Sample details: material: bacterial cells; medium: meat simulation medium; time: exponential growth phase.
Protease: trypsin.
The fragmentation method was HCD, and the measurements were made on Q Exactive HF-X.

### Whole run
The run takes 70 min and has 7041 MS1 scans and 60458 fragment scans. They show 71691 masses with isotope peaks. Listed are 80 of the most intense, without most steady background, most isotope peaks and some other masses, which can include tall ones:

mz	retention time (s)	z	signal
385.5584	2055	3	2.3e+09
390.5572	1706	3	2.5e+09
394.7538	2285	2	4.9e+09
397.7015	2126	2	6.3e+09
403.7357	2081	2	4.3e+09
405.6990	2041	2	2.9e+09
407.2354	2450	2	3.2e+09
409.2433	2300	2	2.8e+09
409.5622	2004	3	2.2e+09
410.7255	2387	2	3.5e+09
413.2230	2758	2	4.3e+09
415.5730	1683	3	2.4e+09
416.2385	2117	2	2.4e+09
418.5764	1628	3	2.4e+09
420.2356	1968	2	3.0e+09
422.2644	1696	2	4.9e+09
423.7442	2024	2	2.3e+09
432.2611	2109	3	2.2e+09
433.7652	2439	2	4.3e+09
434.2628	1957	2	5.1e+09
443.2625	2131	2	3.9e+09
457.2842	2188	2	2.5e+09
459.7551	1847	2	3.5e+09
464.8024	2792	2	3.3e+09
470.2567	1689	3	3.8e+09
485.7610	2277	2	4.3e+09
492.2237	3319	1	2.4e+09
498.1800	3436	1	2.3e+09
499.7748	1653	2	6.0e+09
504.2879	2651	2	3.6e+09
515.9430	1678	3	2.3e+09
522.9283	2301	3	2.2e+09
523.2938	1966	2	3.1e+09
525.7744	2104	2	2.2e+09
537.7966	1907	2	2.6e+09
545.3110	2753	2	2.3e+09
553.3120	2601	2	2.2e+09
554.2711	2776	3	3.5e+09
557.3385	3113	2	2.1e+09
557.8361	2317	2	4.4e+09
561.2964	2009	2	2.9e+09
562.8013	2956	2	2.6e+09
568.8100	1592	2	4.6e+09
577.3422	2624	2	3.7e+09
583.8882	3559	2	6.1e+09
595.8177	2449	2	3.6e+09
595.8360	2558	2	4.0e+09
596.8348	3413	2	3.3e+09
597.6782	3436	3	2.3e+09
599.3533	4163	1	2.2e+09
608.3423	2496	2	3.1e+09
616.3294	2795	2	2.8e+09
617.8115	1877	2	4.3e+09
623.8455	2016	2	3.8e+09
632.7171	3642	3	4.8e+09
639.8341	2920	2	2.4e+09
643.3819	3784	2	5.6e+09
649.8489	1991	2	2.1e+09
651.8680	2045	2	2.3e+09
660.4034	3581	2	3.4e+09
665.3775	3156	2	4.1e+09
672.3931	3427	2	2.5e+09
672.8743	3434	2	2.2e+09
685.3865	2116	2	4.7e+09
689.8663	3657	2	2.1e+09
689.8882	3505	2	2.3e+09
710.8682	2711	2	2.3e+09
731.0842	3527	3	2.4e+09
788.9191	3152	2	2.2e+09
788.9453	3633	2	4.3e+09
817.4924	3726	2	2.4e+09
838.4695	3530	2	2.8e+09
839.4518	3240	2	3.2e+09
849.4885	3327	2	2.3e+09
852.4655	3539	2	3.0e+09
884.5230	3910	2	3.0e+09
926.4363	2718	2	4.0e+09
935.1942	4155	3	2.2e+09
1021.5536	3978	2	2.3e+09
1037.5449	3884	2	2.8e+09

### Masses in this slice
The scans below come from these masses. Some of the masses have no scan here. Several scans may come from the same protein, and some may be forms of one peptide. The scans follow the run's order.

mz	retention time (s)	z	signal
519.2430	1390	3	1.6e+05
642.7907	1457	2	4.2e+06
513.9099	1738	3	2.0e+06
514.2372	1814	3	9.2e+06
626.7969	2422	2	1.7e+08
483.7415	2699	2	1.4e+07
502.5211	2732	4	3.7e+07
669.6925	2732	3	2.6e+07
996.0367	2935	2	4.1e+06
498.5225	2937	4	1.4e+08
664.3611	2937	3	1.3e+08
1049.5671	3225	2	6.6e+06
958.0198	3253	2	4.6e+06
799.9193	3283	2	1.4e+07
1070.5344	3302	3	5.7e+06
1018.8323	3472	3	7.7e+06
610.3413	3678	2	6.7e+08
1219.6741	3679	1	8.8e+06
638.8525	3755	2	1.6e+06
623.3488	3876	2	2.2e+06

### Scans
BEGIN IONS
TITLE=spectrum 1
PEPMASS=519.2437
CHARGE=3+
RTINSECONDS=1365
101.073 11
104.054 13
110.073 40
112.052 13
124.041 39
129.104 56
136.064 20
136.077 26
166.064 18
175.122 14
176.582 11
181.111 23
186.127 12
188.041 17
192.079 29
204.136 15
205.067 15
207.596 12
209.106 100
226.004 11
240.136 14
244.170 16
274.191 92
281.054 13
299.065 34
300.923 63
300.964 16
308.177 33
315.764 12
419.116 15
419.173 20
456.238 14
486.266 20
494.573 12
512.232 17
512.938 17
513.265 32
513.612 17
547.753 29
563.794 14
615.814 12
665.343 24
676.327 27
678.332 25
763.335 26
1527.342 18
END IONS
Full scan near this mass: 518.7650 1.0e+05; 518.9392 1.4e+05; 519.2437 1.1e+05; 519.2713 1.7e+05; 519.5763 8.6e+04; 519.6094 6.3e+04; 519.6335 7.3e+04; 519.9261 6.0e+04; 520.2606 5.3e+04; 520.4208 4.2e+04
Peptide: GM[Oxidation]GSLAAM[Oxidation]ENGSKDR [very likely, 90%]
Protein: Inosine-5'-monophosphate dehydrogenase (guaB, A0A1D2KFH5)
Fragment annotation: {"175.122": "y1 +R", "676.327": "y6", "512.232": "y9 2+ +AM[Oxidation]E", "547.753": "y10 2+ +A", "205.067": "b2 +GM[Oxidation]", "104.054": "immonium M"}

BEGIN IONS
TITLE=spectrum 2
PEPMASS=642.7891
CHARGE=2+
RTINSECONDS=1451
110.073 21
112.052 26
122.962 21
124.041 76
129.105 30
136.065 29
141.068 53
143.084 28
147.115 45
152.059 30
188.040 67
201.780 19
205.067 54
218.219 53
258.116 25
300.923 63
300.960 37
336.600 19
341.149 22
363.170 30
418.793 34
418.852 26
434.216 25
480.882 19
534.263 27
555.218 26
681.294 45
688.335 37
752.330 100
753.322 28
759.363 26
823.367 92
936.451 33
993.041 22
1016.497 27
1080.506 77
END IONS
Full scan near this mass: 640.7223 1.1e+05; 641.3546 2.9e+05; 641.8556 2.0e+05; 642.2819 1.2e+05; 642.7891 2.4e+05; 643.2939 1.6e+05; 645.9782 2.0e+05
Peptide: GM[Oxidation]GSLAAM[Oxidation]ENGSK [near certain, 99%]
Protein: Inosine-5'-monophosphate dehydrogenase (guaB, A0A1D2KFH5)
Fragment annotation: {"147.115": "y1 +K", "534.263": "y5", "681.294": "y6 +M[Oxidation]", "341.149": "y6 2+", "752.330": "y7 +A", "823.367": "y8 +A", "936.451": "y9 +L", "1080.506": "y11 +GS", "205.067": "b2 +GM[Oxidation]", "129.105": "y1-H2O", "688.335": "y7-CH4SO", "141.068": "b2-CH4SO"}

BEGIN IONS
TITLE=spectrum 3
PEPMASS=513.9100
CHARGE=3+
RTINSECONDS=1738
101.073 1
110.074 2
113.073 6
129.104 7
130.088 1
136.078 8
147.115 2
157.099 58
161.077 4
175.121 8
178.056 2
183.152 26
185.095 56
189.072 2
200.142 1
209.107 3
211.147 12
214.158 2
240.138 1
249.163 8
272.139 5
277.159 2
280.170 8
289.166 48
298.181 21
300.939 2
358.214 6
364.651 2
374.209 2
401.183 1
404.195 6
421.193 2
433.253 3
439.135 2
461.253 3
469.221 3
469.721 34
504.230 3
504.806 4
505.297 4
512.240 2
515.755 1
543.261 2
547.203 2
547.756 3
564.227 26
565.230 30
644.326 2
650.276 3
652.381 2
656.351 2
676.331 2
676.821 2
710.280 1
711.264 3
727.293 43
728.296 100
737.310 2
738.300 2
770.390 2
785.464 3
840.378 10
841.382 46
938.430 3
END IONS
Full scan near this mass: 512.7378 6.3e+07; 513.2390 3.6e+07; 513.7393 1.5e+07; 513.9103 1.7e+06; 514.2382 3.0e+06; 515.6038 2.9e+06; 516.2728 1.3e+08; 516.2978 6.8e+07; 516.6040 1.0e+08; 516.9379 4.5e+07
Against scan 1, this peptide measures about 16.00 Da lighter. Recurring here: that scan's y1, y9 2+ and y10 2+. Moved by the same mass: that scan's b2 to 189.072.
Peptide: GMGSLAAM[Oxidation]ENGSKDR [very likely, 90%]
Protein: Inosine-5'-monophosphate dehydrogenase (guaB, A0A1D2KFH5)
Fragment annotation: {"175.121": "y1 +R", "512.240": "y9 2+", "547.756": "y10 2+ +A", "676.331": "y13 2+ +GSL", "189.072": "b2 +GM", "272.139": "y2-H2O", "515.755": "y10-CH4SO 2+", "644.326": "y13-CH4SO 2+", "161.077": "a2"}
Probable co-eluting peptide: SPIYC[Carbamidomethyl]DNR, charge 2, m/z 512.74; its peaks: b2 185.095, y2 289.166, b3 298.181, y3 404.195, y4 564.227, y5 727.293, y6 840.378

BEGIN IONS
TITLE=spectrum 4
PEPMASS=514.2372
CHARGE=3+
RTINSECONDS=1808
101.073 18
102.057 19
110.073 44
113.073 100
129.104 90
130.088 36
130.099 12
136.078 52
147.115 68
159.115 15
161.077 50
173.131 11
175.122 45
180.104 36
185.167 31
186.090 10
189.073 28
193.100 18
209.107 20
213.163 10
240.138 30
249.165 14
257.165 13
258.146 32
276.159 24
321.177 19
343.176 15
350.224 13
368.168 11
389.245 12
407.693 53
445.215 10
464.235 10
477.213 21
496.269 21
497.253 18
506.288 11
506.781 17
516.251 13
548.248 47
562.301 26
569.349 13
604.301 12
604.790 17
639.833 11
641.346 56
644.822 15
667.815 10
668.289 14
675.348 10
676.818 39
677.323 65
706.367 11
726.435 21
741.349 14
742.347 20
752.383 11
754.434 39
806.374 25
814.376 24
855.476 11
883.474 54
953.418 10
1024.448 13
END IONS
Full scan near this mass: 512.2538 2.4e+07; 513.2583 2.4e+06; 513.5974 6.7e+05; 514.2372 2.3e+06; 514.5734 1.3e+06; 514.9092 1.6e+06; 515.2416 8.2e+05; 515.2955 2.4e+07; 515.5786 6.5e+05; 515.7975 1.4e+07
Against scan 3, this peptide measures about 0.98 Da heavier. Shared peaks include that scan's b2 and y1. Shifted by that mass, divided by the ion's charge: that scan's y10 2+ to 548.248, y13 2+ to 676.818.
Peptide: GMGSLAAM[Oxidation]EN[Deamidated]GSKDR [near certain, 99%]
Protein: Inosine-5'-monophosphate dehydrogenase (guaB, A0A1D2KFH5)
Fragment annotation: {"175.122": "y1 +R", "562.301": "y5", "677.323": "y6 +N[Deamidated]", "806.374": "y7 +E", "953.418": "y8 +M[Oxidation]", "477.213": "y8 2+", "1024.448": "y9 +A", "548.248": "y10 2+ +A", "604.790": "y11 2+ +L", "676.818": "y13 2+ +GS", "189.073": "b2 +GM", "516.251": "y10-CH4SO 2+", "644.822": "y13-CH4SO 2+", "667.815": "y13-H2O 2+", "161.077": "a2", "240.138": "internal GSL-H2O", "258.146": "internal GSL", "102.057": "immonium E"}

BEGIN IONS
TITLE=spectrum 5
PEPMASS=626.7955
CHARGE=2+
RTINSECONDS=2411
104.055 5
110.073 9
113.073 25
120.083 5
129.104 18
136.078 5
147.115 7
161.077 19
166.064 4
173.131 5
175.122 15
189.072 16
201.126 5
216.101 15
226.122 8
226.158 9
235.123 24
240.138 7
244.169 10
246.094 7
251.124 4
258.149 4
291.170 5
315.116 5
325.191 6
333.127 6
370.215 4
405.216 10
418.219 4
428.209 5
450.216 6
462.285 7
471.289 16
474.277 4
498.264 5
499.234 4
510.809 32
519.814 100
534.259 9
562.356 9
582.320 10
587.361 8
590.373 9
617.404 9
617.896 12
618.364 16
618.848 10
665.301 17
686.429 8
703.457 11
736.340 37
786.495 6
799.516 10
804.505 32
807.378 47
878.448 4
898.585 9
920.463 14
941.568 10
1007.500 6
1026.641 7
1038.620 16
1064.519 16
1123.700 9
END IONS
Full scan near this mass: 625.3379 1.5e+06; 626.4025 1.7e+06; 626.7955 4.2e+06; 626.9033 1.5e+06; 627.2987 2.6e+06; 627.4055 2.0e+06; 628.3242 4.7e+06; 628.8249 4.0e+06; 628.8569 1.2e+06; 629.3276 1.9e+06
Against scan 4, this peptide measures about 288.11 Da lighter. The peaks in common include that scan's b2. Shifted by that mass: scan 4's y8 to 665.301 (y6 here), y9 to 736.340 (y7 here).
Peptide: GMGSLAAMENGSK [near certain, 99%]
Protein: Inosine-5'-monophosphate dehydrogenase (guaB, A0A1D2KFH5)
Fragment annotation: {"147.115": "y1 +K", "291.170": "y3 +GS", "405.216": "y4 +N", "534.259": "y5 +E", "665.301": "y6 +M", "736.340": "y7 +A", "807.378": "y8 +A", "920.463": "y9 +L", "1007.500": "y10 +S", "1064.519": "y11 +G", "189.072": "b2 +GM", "246.094": "b3 +G", "333.127": "b4 +S", "129.104": "y1-H2O", "315.116": "b4-H2O", "161.077": "a2", "240.138": "internal GSL-H2O", "258.149": "internal GSL", "104.055": "immonium M"}
Probable co-eluting peptide: KPQVLVLTPTR, charge 2, m/z 626.40; its peaks: y1 175.122, b2 226.158, y4 474.277, y5 587.361, y6 686.429, y7 799.516, y8 898.585, y9 1026.641, y10 1123.700

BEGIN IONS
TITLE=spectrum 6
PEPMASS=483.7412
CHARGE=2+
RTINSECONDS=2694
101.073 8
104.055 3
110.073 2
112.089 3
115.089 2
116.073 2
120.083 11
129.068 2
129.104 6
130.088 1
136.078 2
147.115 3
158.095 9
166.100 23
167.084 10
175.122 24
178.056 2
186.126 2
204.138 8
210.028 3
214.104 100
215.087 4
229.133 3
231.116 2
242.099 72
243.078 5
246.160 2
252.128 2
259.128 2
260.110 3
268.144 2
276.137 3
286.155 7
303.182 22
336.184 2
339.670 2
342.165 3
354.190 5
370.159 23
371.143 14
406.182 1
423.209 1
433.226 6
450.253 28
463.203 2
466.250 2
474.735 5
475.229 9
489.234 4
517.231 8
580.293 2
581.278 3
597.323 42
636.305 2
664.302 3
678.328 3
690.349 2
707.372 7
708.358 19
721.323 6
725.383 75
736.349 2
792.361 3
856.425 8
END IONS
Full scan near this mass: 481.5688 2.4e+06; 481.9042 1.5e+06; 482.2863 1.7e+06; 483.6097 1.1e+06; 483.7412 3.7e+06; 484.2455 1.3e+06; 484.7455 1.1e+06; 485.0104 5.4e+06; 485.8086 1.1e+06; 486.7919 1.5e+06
Peptide: not identified

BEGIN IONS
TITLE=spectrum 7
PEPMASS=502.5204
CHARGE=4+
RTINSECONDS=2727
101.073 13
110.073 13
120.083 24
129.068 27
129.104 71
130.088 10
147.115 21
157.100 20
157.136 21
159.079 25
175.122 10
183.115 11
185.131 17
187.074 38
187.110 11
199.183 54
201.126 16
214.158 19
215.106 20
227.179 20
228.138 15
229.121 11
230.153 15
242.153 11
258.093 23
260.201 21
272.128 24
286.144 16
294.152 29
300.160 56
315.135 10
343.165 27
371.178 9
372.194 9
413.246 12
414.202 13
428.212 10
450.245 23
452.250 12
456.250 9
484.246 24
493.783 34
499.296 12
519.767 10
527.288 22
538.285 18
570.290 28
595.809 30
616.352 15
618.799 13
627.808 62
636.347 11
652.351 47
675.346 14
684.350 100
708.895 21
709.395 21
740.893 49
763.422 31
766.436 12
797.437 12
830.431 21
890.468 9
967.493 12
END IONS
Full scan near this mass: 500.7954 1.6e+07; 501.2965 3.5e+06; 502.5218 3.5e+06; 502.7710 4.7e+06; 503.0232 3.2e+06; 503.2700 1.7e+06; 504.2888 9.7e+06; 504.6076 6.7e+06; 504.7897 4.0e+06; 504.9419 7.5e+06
Peptide: AGVDALIIDTAHGHSVGVM[Oxidation]K [near certain, 99%]
Protein: Inosine-5'-monophosphate dehydrogenase (guaB, A0A1D2KFH5)
Fragment annotation: {"147.115": "y1 +K", "294.152": "y2 +M[Oxidation]", "450.245": "y4 +GV", "636.347": "y6 +SV", "830.431": "y8 +GH", "967.493": "y9 +H", "484.246": "y9 2+", "519.767": "y10 2+ +A", "570.290": "y11 2+ +T", "627.808": "y12 2+ +D", "684.350": "y13 2+ +I", "740.893": "y14 2+ +I", "797.437": "y15 2+ +L", "890.468": "y17 2+ +DA", "129.068": "b2 +AG", "228.138": "b3 +V", "343.165": "b4 +D", "414.202": "b5 +A", "527.288": "b6 +L", "129.104": "y1-H2O", "130.088": "y1-NH3", "230.153": "y2-CH4SO", "766.436": "y8-CH4SO", "452.250": "y9-CH4SO 2+", "595.809": "y12-CH4SO 2+", "618.799": "y12-H2O 2+", "652.351": "y13-CH4SO 2+", "675.346": "y13-H2O 2+", "708.895": "y14-CH4SO 2+", "101.073": "a2", "499.296": "a6", "157.100": "internal GV", "157.136": "internal AL-CO", "159.079": "internal DA-CO", "185.131": "internal AL", "187.074": "internal DA", "187.110": "internal SV", "199.183": "internal LI-CO", "201.126": "internal ID-CO", "215.106": "internal VD", "227.179": "internal LI", "229.121": "internal ID", "272.128": "internal GVD", "286.144": "internal VDA", "300.160": "internal DAL", "413.246": "internal DALI", "110.073": "immonium H", "709.395": "y14-CH4SO 2+ M+1"}

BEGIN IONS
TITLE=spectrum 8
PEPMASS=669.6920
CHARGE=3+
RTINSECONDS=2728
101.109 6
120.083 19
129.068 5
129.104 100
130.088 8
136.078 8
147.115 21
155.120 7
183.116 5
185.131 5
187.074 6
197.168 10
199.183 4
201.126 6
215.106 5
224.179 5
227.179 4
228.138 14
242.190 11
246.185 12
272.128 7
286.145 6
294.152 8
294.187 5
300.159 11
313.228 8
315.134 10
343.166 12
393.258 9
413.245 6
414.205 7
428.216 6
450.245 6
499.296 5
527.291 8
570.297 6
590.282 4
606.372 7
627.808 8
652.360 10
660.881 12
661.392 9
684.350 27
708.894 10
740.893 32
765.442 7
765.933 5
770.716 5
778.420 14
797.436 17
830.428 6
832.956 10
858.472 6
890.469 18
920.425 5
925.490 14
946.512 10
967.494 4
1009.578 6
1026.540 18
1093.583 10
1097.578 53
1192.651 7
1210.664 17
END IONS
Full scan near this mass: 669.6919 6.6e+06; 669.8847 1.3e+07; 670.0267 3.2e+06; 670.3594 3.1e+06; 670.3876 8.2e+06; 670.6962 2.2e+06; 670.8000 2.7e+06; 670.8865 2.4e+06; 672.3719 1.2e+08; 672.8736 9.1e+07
Same neutral mass as scan 7, at another charge and at about the same time. The peaks in common include scan 7's y8, y9, y11 2+, y12 2+, y13 2+, y14 2+, y15 2+ and y17 2+.
Peptide: AGVDALIIDTAHGHSVGVM[Oxidation]K [near certain, 99%]
Protein: Inosine-5'-monophosphate dehydrogenase (guaB, A0A1D2KFH5)
Fragment annotation: {"147.115": "y1 +K", "294.152": "y2 +M[Oxidation]", "450.245": "y4 +GV", "830.428": "y8", "967.494": "y9 +H", "570.297": "y11 2+ +TA", "627.808": "y12 2+ +D", "684.350": "y13 2+ +I", "740.893": "y14 2+ +I", "797.436": "y15 2+ +L", "832.956": "y16 2+ +A", "890.469": "y17 2+ +D", "129.068": "b2 +AG", "228.138": "b3 +V", "343.166": "b4 +D", "414.205": "b5 +A", "527.291": "b6 +L", "129.104": "y1-H2O", "130.088": "y1-NH3", "708.894": "y14-CH4SO 2+", "765.442": "y15-CH4SO 2+", "858.472": "y17-CH4SO 2+", "499.296": "a6", "272.128": "internal GVD", "286.145": "internal VDA", "300.159": "internal DAL", "413.245": "internal DALI", "101.109": "immonium K"}
Probable co-eluting peptide: KIATFGDNVFVK, charge 2, m/z 669.88; its peaks: b2 242.190, y2 246.185, b3 313.228, y3 393.258, y5 606.372, y7 778.420, y8 925.490, b9 946.512, y9 1026.540, b10 1093.583, y10 1097.578, b11 1192.651, y11 1210.664

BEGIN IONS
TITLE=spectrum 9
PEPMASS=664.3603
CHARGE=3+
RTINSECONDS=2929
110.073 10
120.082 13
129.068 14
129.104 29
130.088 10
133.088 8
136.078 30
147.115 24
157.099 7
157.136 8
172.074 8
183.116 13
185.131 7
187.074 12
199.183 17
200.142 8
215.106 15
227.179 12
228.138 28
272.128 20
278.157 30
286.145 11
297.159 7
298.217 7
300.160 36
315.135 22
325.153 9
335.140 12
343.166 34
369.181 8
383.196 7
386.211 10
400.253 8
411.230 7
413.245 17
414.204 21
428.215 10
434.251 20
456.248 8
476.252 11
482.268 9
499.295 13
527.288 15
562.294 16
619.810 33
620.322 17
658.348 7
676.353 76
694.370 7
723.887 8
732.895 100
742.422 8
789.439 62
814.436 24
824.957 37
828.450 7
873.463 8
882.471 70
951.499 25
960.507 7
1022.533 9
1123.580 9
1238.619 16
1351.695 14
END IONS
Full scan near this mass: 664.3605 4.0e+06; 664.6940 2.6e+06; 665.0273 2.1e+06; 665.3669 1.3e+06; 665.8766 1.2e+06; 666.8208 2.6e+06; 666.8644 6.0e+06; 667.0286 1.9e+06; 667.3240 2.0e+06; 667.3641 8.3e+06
Against scan 7, this peptide measures about 15.99 Da lighter. The peaks in common include that scan's b2, b3, b4, b5, b6 and y1. Moved by the same mass, divided by the ion's charge: scan 7's y2 to 278.157, y4 to 434.251, y8 to 814.436, y9 to 951.499, y9 2+ to 476.252.
Peptide: AGVDALIIDTAHGHSVGVMK [near certain, 99%]
Protein: Inosine-5'-monophosphate dehydrogenase (guaB, A0A1D2KFH5)
Fragment annotation: {"147.115": "y1 +K", "278.157": "y2 +M", "434.251": "y4 +GV", "814.436": "y8", "951.499": "y9 +H", "476.252": "y9 2+", "1022.533": "y10 +A", "1123.580": "y11 +T", "562.294": "y11 2+", "1238.619": "y12 +D", "619.810": "y12 2+", "1351.695": "y13 +I", "676.353": "y13 2+", "732.895": "y14 2+ +I", "789.439": "y15 2+ +L", "824.957": "y16 2+ +A", "882.471": "y17 2+ +D", "129.068": "b2 +AG", "228.138": "b3 +V", "343.166": "b4 +D", "414.204": "b5 +A", "527.288": "b6 +L", "129.104": "y1-H2O", "130.088": "y1-NH3", "723.887": "y14-H2O 2+", "873.463": "y17-H2O 2+", "325.153": "b4-H2O", "200.142": "a3", "386.211": "a5", "499.295": "a6", "157.099": "internal GV", "157.136": "internal AL-CO", "185.131": "internal AL", "187.074": "internal DA", "199.183": "internal LI-CO", "215.106": "internal VD", "227.179": "internal LI", "272.128": "internal GVD", "286.145": "internal VDA", "298.217": "internal ALI", "300.160": "internal DAL", "413.245": "internal DALI", "110.073": "immonium H"}

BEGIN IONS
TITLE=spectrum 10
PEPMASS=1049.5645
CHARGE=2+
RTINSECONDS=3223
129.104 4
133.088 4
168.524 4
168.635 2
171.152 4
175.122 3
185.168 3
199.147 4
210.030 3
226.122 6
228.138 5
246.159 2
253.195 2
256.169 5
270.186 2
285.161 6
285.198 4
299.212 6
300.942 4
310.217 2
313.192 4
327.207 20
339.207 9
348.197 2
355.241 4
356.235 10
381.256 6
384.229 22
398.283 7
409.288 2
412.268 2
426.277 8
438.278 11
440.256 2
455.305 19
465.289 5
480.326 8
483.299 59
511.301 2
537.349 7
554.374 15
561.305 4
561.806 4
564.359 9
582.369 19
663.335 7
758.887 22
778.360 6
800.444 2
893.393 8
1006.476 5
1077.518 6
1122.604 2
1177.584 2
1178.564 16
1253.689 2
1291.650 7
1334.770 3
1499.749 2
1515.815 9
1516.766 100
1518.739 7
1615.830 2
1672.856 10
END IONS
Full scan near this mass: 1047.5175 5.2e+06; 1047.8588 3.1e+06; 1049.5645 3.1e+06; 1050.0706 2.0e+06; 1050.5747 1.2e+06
Peptide: VVAGVGVPQITAIN[Deamidated]DC[Carbamidomethyl]ASVAR [near certain, 99%]
Protein: Inosine-5'-monophosphate dehydrogenase (guaB, A0A1D2KFH5)
Fragment annotation: {"175.122": "y1 +R", "246.159": "y2 +A", "663.335": "y6", "778.360": "y7 +D", "893.393": "y8 +N[Deamidated]", "1006.476": "y9 +I", "1077.518": "y10 +A", "1178.564": "y11 +T", "1291.650": "y12 +I", "1516.766": "y14 +PQ", "758.887": "y14 2+", "1615.830": "y15 +V", "1672.856": "y16 +G", "199.147": "b2 +VV", "270.186": "b3 +A", "327.207": "b4 +G", "426.277": "b5 +V", "483.299": "b6 +G", "582.369": "b7 +V", "1499.749": "y14-NH3", "465.289": "b6-H2O", "564.359": "b7-H2O", "171.152": "a2", "299.212": "a4", "398.283": "a5", "455.305": "a6", "554.374": "a7", "226.122": "internal PQ", "228.138": "internal VAG", "256.169": "internal VGV", "285.161": "internal AGVG", "313.192": "internal GVGV", "339.207": "internal PQI", "438.278": "internal VPQI", "440.256": "internal PQIT"}

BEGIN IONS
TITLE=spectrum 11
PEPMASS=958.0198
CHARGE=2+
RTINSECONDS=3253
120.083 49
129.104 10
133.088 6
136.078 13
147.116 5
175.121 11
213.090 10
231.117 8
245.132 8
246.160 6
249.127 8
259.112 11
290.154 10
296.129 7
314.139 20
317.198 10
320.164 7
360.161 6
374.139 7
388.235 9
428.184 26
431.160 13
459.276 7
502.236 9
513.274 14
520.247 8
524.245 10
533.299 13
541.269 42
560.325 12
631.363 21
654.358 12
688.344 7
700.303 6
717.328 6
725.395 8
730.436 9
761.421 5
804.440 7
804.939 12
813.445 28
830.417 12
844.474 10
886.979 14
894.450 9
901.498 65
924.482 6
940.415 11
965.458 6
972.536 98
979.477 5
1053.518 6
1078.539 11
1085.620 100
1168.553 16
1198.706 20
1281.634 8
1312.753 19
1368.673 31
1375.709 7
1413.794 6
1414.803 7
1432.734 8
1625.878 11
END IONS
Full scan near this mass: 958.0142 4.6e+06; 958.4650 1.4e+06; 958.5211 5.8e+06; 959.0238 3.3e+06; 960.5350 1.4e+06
Peptide: AAFPDTNIIAGNVATAAAAR [near certain, 99%]
Protein: Inosine-5'-monophosphate dehydrogenase (guaB, A0A1D2KFH5)
Fragment annotation: {"175.121": "y1 +R", "246.160": "y2 +A", "317.198": "y3 +A", "388.235": "y4 +A", "459.276": "y5 +A", "560.325": "y6 +T", "631.363": "y7 +A", "730.436": "y8 +V", "844.474": "y9 +N", "901.498": "y10 +G", "972.536": "y11 +A", "1085.620": "y12 +I", "1198.706": "y13 +I", "1312.753": "y14 +N", "1413.794": "y15 +T", "1625.878": "y17 +PD", "813.445": "y17 2+", "886.979": "y18 2+ +F", "290.154": "b3 +AAF", "502.236": "b5 +PD", "717.328": "b7 +TN", "830.417": "b8 +I", "804.440": "y17-H2O 2+", "804.939": "y17-NH3 2+", "700.303": "b7-NH3", "213.090": "internal PD", "245.132": "internal FP", "296.129": "internal PDT-H2O", "314.139": "internal PDT", "360.161": "internal FPD", "428.184": "internal PDTN", "541.269": "internal PDTNI", "654.358": "internal PDTNII", "120.083": "immonium F", "1414.803": "y15 M+1"}
Probable co-eluting peptide: EFDGVSLDEYEVGSEIK, charge 2, m/z 958.46; its peaks: y1 147.116, y5 533.299, y8 924.482, y9 1053.518, y10 1168.553, y11 1281.634, y12 1368.673

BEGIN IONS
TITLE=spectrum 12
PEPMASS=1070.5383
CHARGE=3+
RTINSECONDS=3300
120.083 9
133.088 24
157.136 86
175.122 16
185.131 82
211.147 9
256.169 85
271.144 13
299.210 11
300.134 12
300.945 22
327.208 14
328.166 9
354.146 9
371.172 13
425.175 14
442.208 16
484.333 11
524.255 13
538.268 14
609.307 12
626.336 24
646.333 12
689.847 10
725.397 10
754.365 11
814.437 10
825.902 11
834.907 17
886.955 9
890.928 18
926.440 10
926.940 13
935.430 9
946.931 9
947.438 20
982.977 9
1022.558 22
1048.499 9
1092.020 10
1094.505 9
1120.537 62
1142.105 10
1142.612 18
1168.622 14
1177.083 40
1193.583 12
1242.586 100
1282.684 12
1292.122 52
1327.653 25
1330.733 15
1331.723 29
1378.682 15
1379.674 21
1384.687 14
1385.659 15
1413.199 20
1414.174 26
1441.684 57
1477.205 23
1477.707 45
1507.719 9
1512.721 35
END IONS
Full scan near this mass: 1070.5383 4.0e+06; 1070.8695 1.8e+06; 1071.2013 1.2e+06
Peptide: AIAAGGNAVMLGSMLAGTDESPGDTEIYQGRR selected as M+1 [near certain, 99%]
Protein: Inosine-5'-monophosphate dehydrogenase (guaB, A0A1D2KFH5)
Fragment annotation: {"175.122": "y1 +R", "1022.558": "y8", "646.333": "y11 2+ +PGD", "1378.682": "y12 +S", "689.847": "y12 2+", "1507.719": "y13 +E", "754.365": "y13 2+", "890.928": "y16 2+ +GTD", "926.440": "y17 2+ +A", "982.977": "y18 2+ +L", "1048.499": "y19 2+ +M", "1092.020": "y20 2+ +S", "1120.537": "y21 2+ +G", "1177.083": "y22 2+ +L", "1242.586": "y23 2+ +M", "1292.122": "y24 2+ +V", "1327.653": "y25 2+ +A", "1384.687": "y26 2+ +N", "1413.199": "y27 2+ +G", "1441.684": "y28 2+ +G", "1477.205": "y29 2+ +A", "1512.721": "y30 2+ +A", "185.131": "b2 +AI", "256.169": "b3 +A", "327.208": "b4 +A", "626.336": "b8", "725.397": "b9 +V", "538.268": "b7-NH3", "609.307": "b8-NH3", "157.136": "a2", "299.210": "a4", "300.134": "internal AGGN", "926.940": "y17 2+ M+1", "1379.674": "y12 M+1", "1477.707": "y29 2+ M+1"}

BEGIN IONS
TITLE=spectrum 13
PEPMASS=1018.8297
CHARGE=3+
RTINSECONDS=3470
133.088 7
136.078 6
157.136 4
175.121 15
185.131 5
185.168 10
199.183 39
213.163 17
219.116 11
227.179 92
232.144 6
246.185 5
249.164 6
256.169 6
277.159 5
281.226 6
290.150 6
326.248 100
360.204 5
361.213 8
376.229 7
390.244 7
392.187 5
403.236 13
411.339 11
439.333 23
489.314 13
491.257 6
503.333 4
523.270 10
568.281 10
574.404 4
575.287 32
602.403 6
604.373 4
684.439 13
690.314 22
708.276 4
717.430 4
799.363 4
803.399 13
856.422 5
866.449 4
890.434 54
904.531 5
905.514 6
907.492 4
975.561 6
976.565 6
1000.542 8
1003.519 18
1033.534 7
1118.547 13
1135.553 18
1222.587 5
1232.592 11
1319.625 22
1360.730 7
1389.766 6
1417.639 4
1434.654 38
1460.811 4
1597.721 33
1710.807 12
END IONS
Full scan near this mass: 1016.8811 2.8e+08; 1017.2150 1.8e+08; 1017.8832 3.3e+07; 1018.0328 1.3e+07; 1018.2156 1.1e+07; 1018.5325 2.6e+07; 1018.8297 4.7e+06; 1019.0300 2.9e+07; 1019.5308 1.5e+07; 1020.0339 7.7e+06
Peptide: AIAAGGN[Deamidated]AVMLGSMLAGTDESPGDTEIYQGR selected as M+1 [toss-up, 55%]; else AIAAGGNAVMLGSMLAGTDESPGDTEIYQGR selected as M+2 [long shot, 35%]
A deamidated peptide is hard to tell from a heavier isotope of the unmodified one.
Protein: Inosine-5'-monophosphate dehydrogenase (guaB, A0A1D2KFH5)
Fragment annotation, assuming the first: {"175.121": "y1 +R", "232.144": "y2 +G", "360.204": "y3 +Q", "523.270": "y4 +Y", "866.449": "y7 +TEI", "1135.553": "y10 +PGD", "568.281": "y10 2+", "1222.587": "y11 +S", "185.131": "b2 +AI", "256.169": "b3 +A", "157.136": "a2", "136.078": "immonium Y"}

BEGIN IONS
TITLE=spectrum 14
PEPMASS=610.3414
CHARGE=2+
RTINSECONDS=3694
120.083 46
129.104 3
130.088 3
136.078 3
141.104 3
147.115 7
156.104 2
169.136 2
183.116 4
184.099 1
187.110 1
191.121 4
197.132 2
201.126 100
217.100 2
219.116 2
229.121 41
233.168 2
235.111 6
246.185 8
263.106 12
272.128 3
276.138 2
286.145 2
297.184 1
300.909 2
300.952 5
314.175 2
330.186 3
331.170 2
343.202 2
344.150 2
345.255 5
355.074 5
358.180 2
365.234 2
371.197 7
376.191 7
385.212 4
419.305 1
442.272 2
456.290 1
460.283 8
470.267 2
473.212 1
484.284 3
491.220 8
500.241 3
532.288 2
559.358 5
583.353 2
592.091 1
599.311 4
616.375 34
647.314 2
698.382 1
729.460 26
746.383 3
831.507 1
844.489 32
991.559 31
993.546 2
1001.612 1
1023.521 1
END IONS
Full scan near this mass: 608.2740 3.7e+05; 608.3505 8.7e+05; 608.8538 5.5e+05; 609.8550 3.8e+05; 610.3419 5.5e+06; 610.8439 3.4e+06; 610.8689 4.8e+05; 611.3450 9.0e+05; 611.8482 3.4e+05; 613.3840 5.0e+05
Peptide: DLFDLGVDVVK [near certain, 99%]
Protein: Inosine-5'-monophosphate dehydrogenase (guaB, A0A1D2KFH5)
Fragment annotation: {"147.115": "y1 +K", "246.185": "y2 +V", "345.255": "y3 +V", "460.283": "y4 +D", "559.358": "y5 +V", "616.375": "y6 +G", "729.460": "y7 +L", "365.234": "y7 2+", "844.489": "y8 +D", "991.559": "y9 +F", "229.121": "b2 +DL", "376.191": "b3 +F", "491.220": "b4 +D", "129.104": "y1-H2O", "130.088": "y1-NH3", "442.272": "y4-H2O", "358.180": "b3-H2O", "473.212": "b4-H2O", "201.126": "a2", "235.111": "internal FD-CO", "263.106": "internal FD", "272.128": "internal GVD", "286.145": "internal DLG", "314.175": "internal VDV", "371.197": "internal GVDV", "385.212": "internal DLGV", "120.083": "immonium F"}

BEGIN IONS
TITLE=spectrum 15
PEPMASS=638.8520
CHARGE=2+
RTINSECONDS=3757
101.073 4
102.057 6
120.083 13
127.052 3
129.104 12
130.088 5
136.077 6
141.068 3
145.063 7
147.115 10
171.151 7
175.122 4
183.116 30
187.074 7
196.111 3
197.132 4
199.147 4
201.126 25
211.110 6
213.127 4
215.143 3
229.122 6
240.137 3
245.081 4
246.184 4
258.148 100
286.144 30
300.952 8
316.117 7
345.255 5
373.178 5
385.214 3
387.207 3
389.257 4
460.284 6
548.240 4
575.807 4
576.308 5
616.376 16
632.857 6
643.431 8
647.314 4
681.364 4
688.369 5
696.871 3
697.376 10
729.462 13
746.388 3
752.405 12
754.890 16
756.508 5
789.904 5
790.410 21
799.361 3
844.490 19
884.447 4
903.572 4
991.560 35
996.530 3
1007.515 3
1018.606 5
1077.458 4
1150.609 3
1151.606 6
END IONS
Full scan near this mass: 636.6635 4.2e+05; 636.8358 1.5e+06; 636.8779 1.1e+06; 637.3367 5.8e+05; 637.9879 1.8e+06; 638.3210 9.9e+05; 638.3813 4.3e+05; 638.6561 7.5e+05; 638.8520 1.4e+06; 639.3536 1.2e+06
Relative to scan 14, the neutral mass is about 57.02 Da heavier. Recurring here: that scan's y1, y2, y3, y4, y6, y7, y8 and y9. Shifted by that mass: scan 14's b2 to 286.144, b4 to 548.240.
Peptide: [Carbamidomethyl]-DLFDLGVDVVK [likely, 65%]; else D[Carbamidomethyl]LFDLGVDVVK [long shot, 5%]; else other [long shot, 30%]
Too few site-determining ions to place the modification firmly.
Protein: Inosine-5'-monophosphate dehydrogenase (guaB, A0A1D2KFH5), if the peptide is right
Fragment annotation, assuming the first: {"147.115": "y1 +K", "246.184": "y2 +V", "345.255": "y3 +V", "460.284": "y4 +D", "616.376": "y6 +GV", "729.462": "y7 +L", "844.490": "y8 +D", "991.560": "y9 +F", "286.144": "b2 +[Carbamidomethyl]-DL", "548.240": "b4 +FD", "129.104": "y1-H2O", "130.088": "y1-NH3", "145.063": "a1", "258.148": "a2", "171.151": "internal VV-CO", "199.147": "internal VV", "201.126": "internal DL-CO", "229.122": "internal DL", "385.214": "internal DLGV", "120.083": "immonium F"}

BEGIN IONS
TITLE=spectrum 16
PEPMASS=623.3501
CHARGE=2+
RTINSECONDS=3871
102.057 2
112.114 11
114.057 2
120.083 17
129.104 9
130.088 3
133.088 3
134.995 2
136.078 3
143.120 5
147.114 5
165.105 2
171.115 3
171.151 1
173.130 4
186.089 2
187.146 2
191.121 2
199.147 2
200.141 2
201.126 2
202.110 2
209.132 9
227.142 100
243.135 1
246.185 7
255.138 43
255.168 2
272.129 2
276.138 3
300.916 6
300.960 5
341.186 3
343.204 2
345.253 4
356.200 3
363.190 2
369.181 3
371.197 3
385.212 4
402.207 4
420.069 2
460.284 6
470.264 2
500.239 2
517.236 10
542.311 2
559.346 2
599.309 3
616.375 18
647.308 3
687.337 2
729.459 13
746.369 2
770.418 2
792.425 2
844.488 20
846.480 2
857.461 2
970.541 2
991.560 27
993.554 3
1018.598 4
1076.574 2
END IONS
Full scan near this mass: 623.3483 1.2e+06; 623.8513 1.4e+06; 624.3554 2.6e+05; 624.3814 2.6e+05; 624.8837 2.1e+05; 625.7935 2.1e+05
Against scan 14, the neutral mass is about 26.02 Da heavier. Recurring here: scan 14's y2, y3, y4, y5, y6, y7, y8 and y9. Moved by the same mass: scan 14's b2 to 255.138, b3 to 402.207, b4 to 517.236.
Peptide: [Delta:H(2)C(2)]-DLFDLGVDVVK [very likely, 85%]; else other [long shot, 15%]
Protein: Inosine-5'-monophosphate dehydrogenase (guaB, A0A1D2KFH5)
Fragment annotation: {"147.114": "y1 +K", "246.185": "y2 +V", "345.253": "y3 +V", "460.284": "y4 +D", "559.346": "y5 +V", "616.375": "y6 +G", "729.459": "y7 +L", "844.488": "y8 +D", "991.560": "y9 +F", "255.138": "b2 +[Delta:H(2)C(2)]-DL", "402.207": "b3 +F", "517.236": "b4 +D", "687.337": "b6 +LG", "129.104": "y1-H2O", "130.088": "y1-NH3", "114.057": "a1", "227.142": "a2", "143.120": "internal LG-CO", "171.115": "internal LG", "171.151": "internal VV-CO", "199.147": "internal VV", "272.129": "internal GVD", "371.197": "internal GVDV", "385.212": "internal DLGV", "120.083": "immonium F"}

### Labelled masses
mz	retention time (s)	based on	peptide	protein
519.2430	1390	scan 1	GM[Oxidation]GSLAAM[Oxidation]ENGSKDR	guaB
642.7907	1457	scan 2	GM[Oxidation]GSLAAM[Oxidation]ENGSK	guaB
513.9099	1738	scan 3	GMGSLAAM[Oxidation]ENGSKDR	guaB
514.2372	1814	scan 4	GMGSLAAM[Oxidation]EN[Deamidated]GSKDR	guaB
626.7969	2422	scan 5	GMGSLAAMENGSK	guaB
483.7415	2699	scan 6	unlabelled	-
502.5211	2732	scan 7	AGVDALIIDTAHGHSVGVM[Oxidation]K	guaB
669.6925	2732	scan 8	AGVDALIIDTAHGHSVGVM[Oxidation]K	guaB
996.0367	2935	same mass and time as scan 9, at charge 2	AGVDALIIDTAHGHSVGVMK	guaB
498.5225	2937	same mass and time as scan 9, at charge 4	AGVDALIIDTAHGHSVGVMK	guaB
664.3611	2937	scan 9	AGVDALIIDTAHGHSVGVMK	guaB
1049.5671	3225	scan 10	VVAGVGVPQITAIN[Deamidated]DC[Carbamidomethyl]ASVAR	guaB
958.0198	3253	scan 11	AAFPDTNIIAGNVATAAAAR	guaB
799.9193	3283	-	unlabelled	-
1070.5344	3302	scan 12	AIAAGGNAVMLGSMLAGTDESPGDTEIYQGRR selected as M+1	guaB
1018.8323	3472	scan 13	AIAAGGN[Deamidated]AVMLGSMLAGTDESPGDTEIYQGR selected as M+1 (uncertain)	guaB
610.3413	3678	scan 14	DLFDLGVDVVK	guaB
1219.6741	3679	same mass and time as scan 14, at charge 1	DLFDLGVDVVK	guaB
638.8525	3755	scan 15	[Carbamidomethyl]-DLFDLGVDVVK (uncertain)	guaB, if the peptide is right
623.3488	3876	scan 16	[Delta:H(2)C(2)]-DLFDLGVDVVK	guaB

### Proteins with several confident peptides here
- Scans 1, 2, 3, 4, 5, 7, 8, 9, 10, 11, 12, 13, 14 and 16: 8 peptides of Inosine-5'-monophosphate dehydrogenase (guaB, A0A1D2KFH5). These scans cover residues 243-262, 269-299, 312-332, 353-384 and 390-404 of its 491 residues. Scan 15 may belong here too.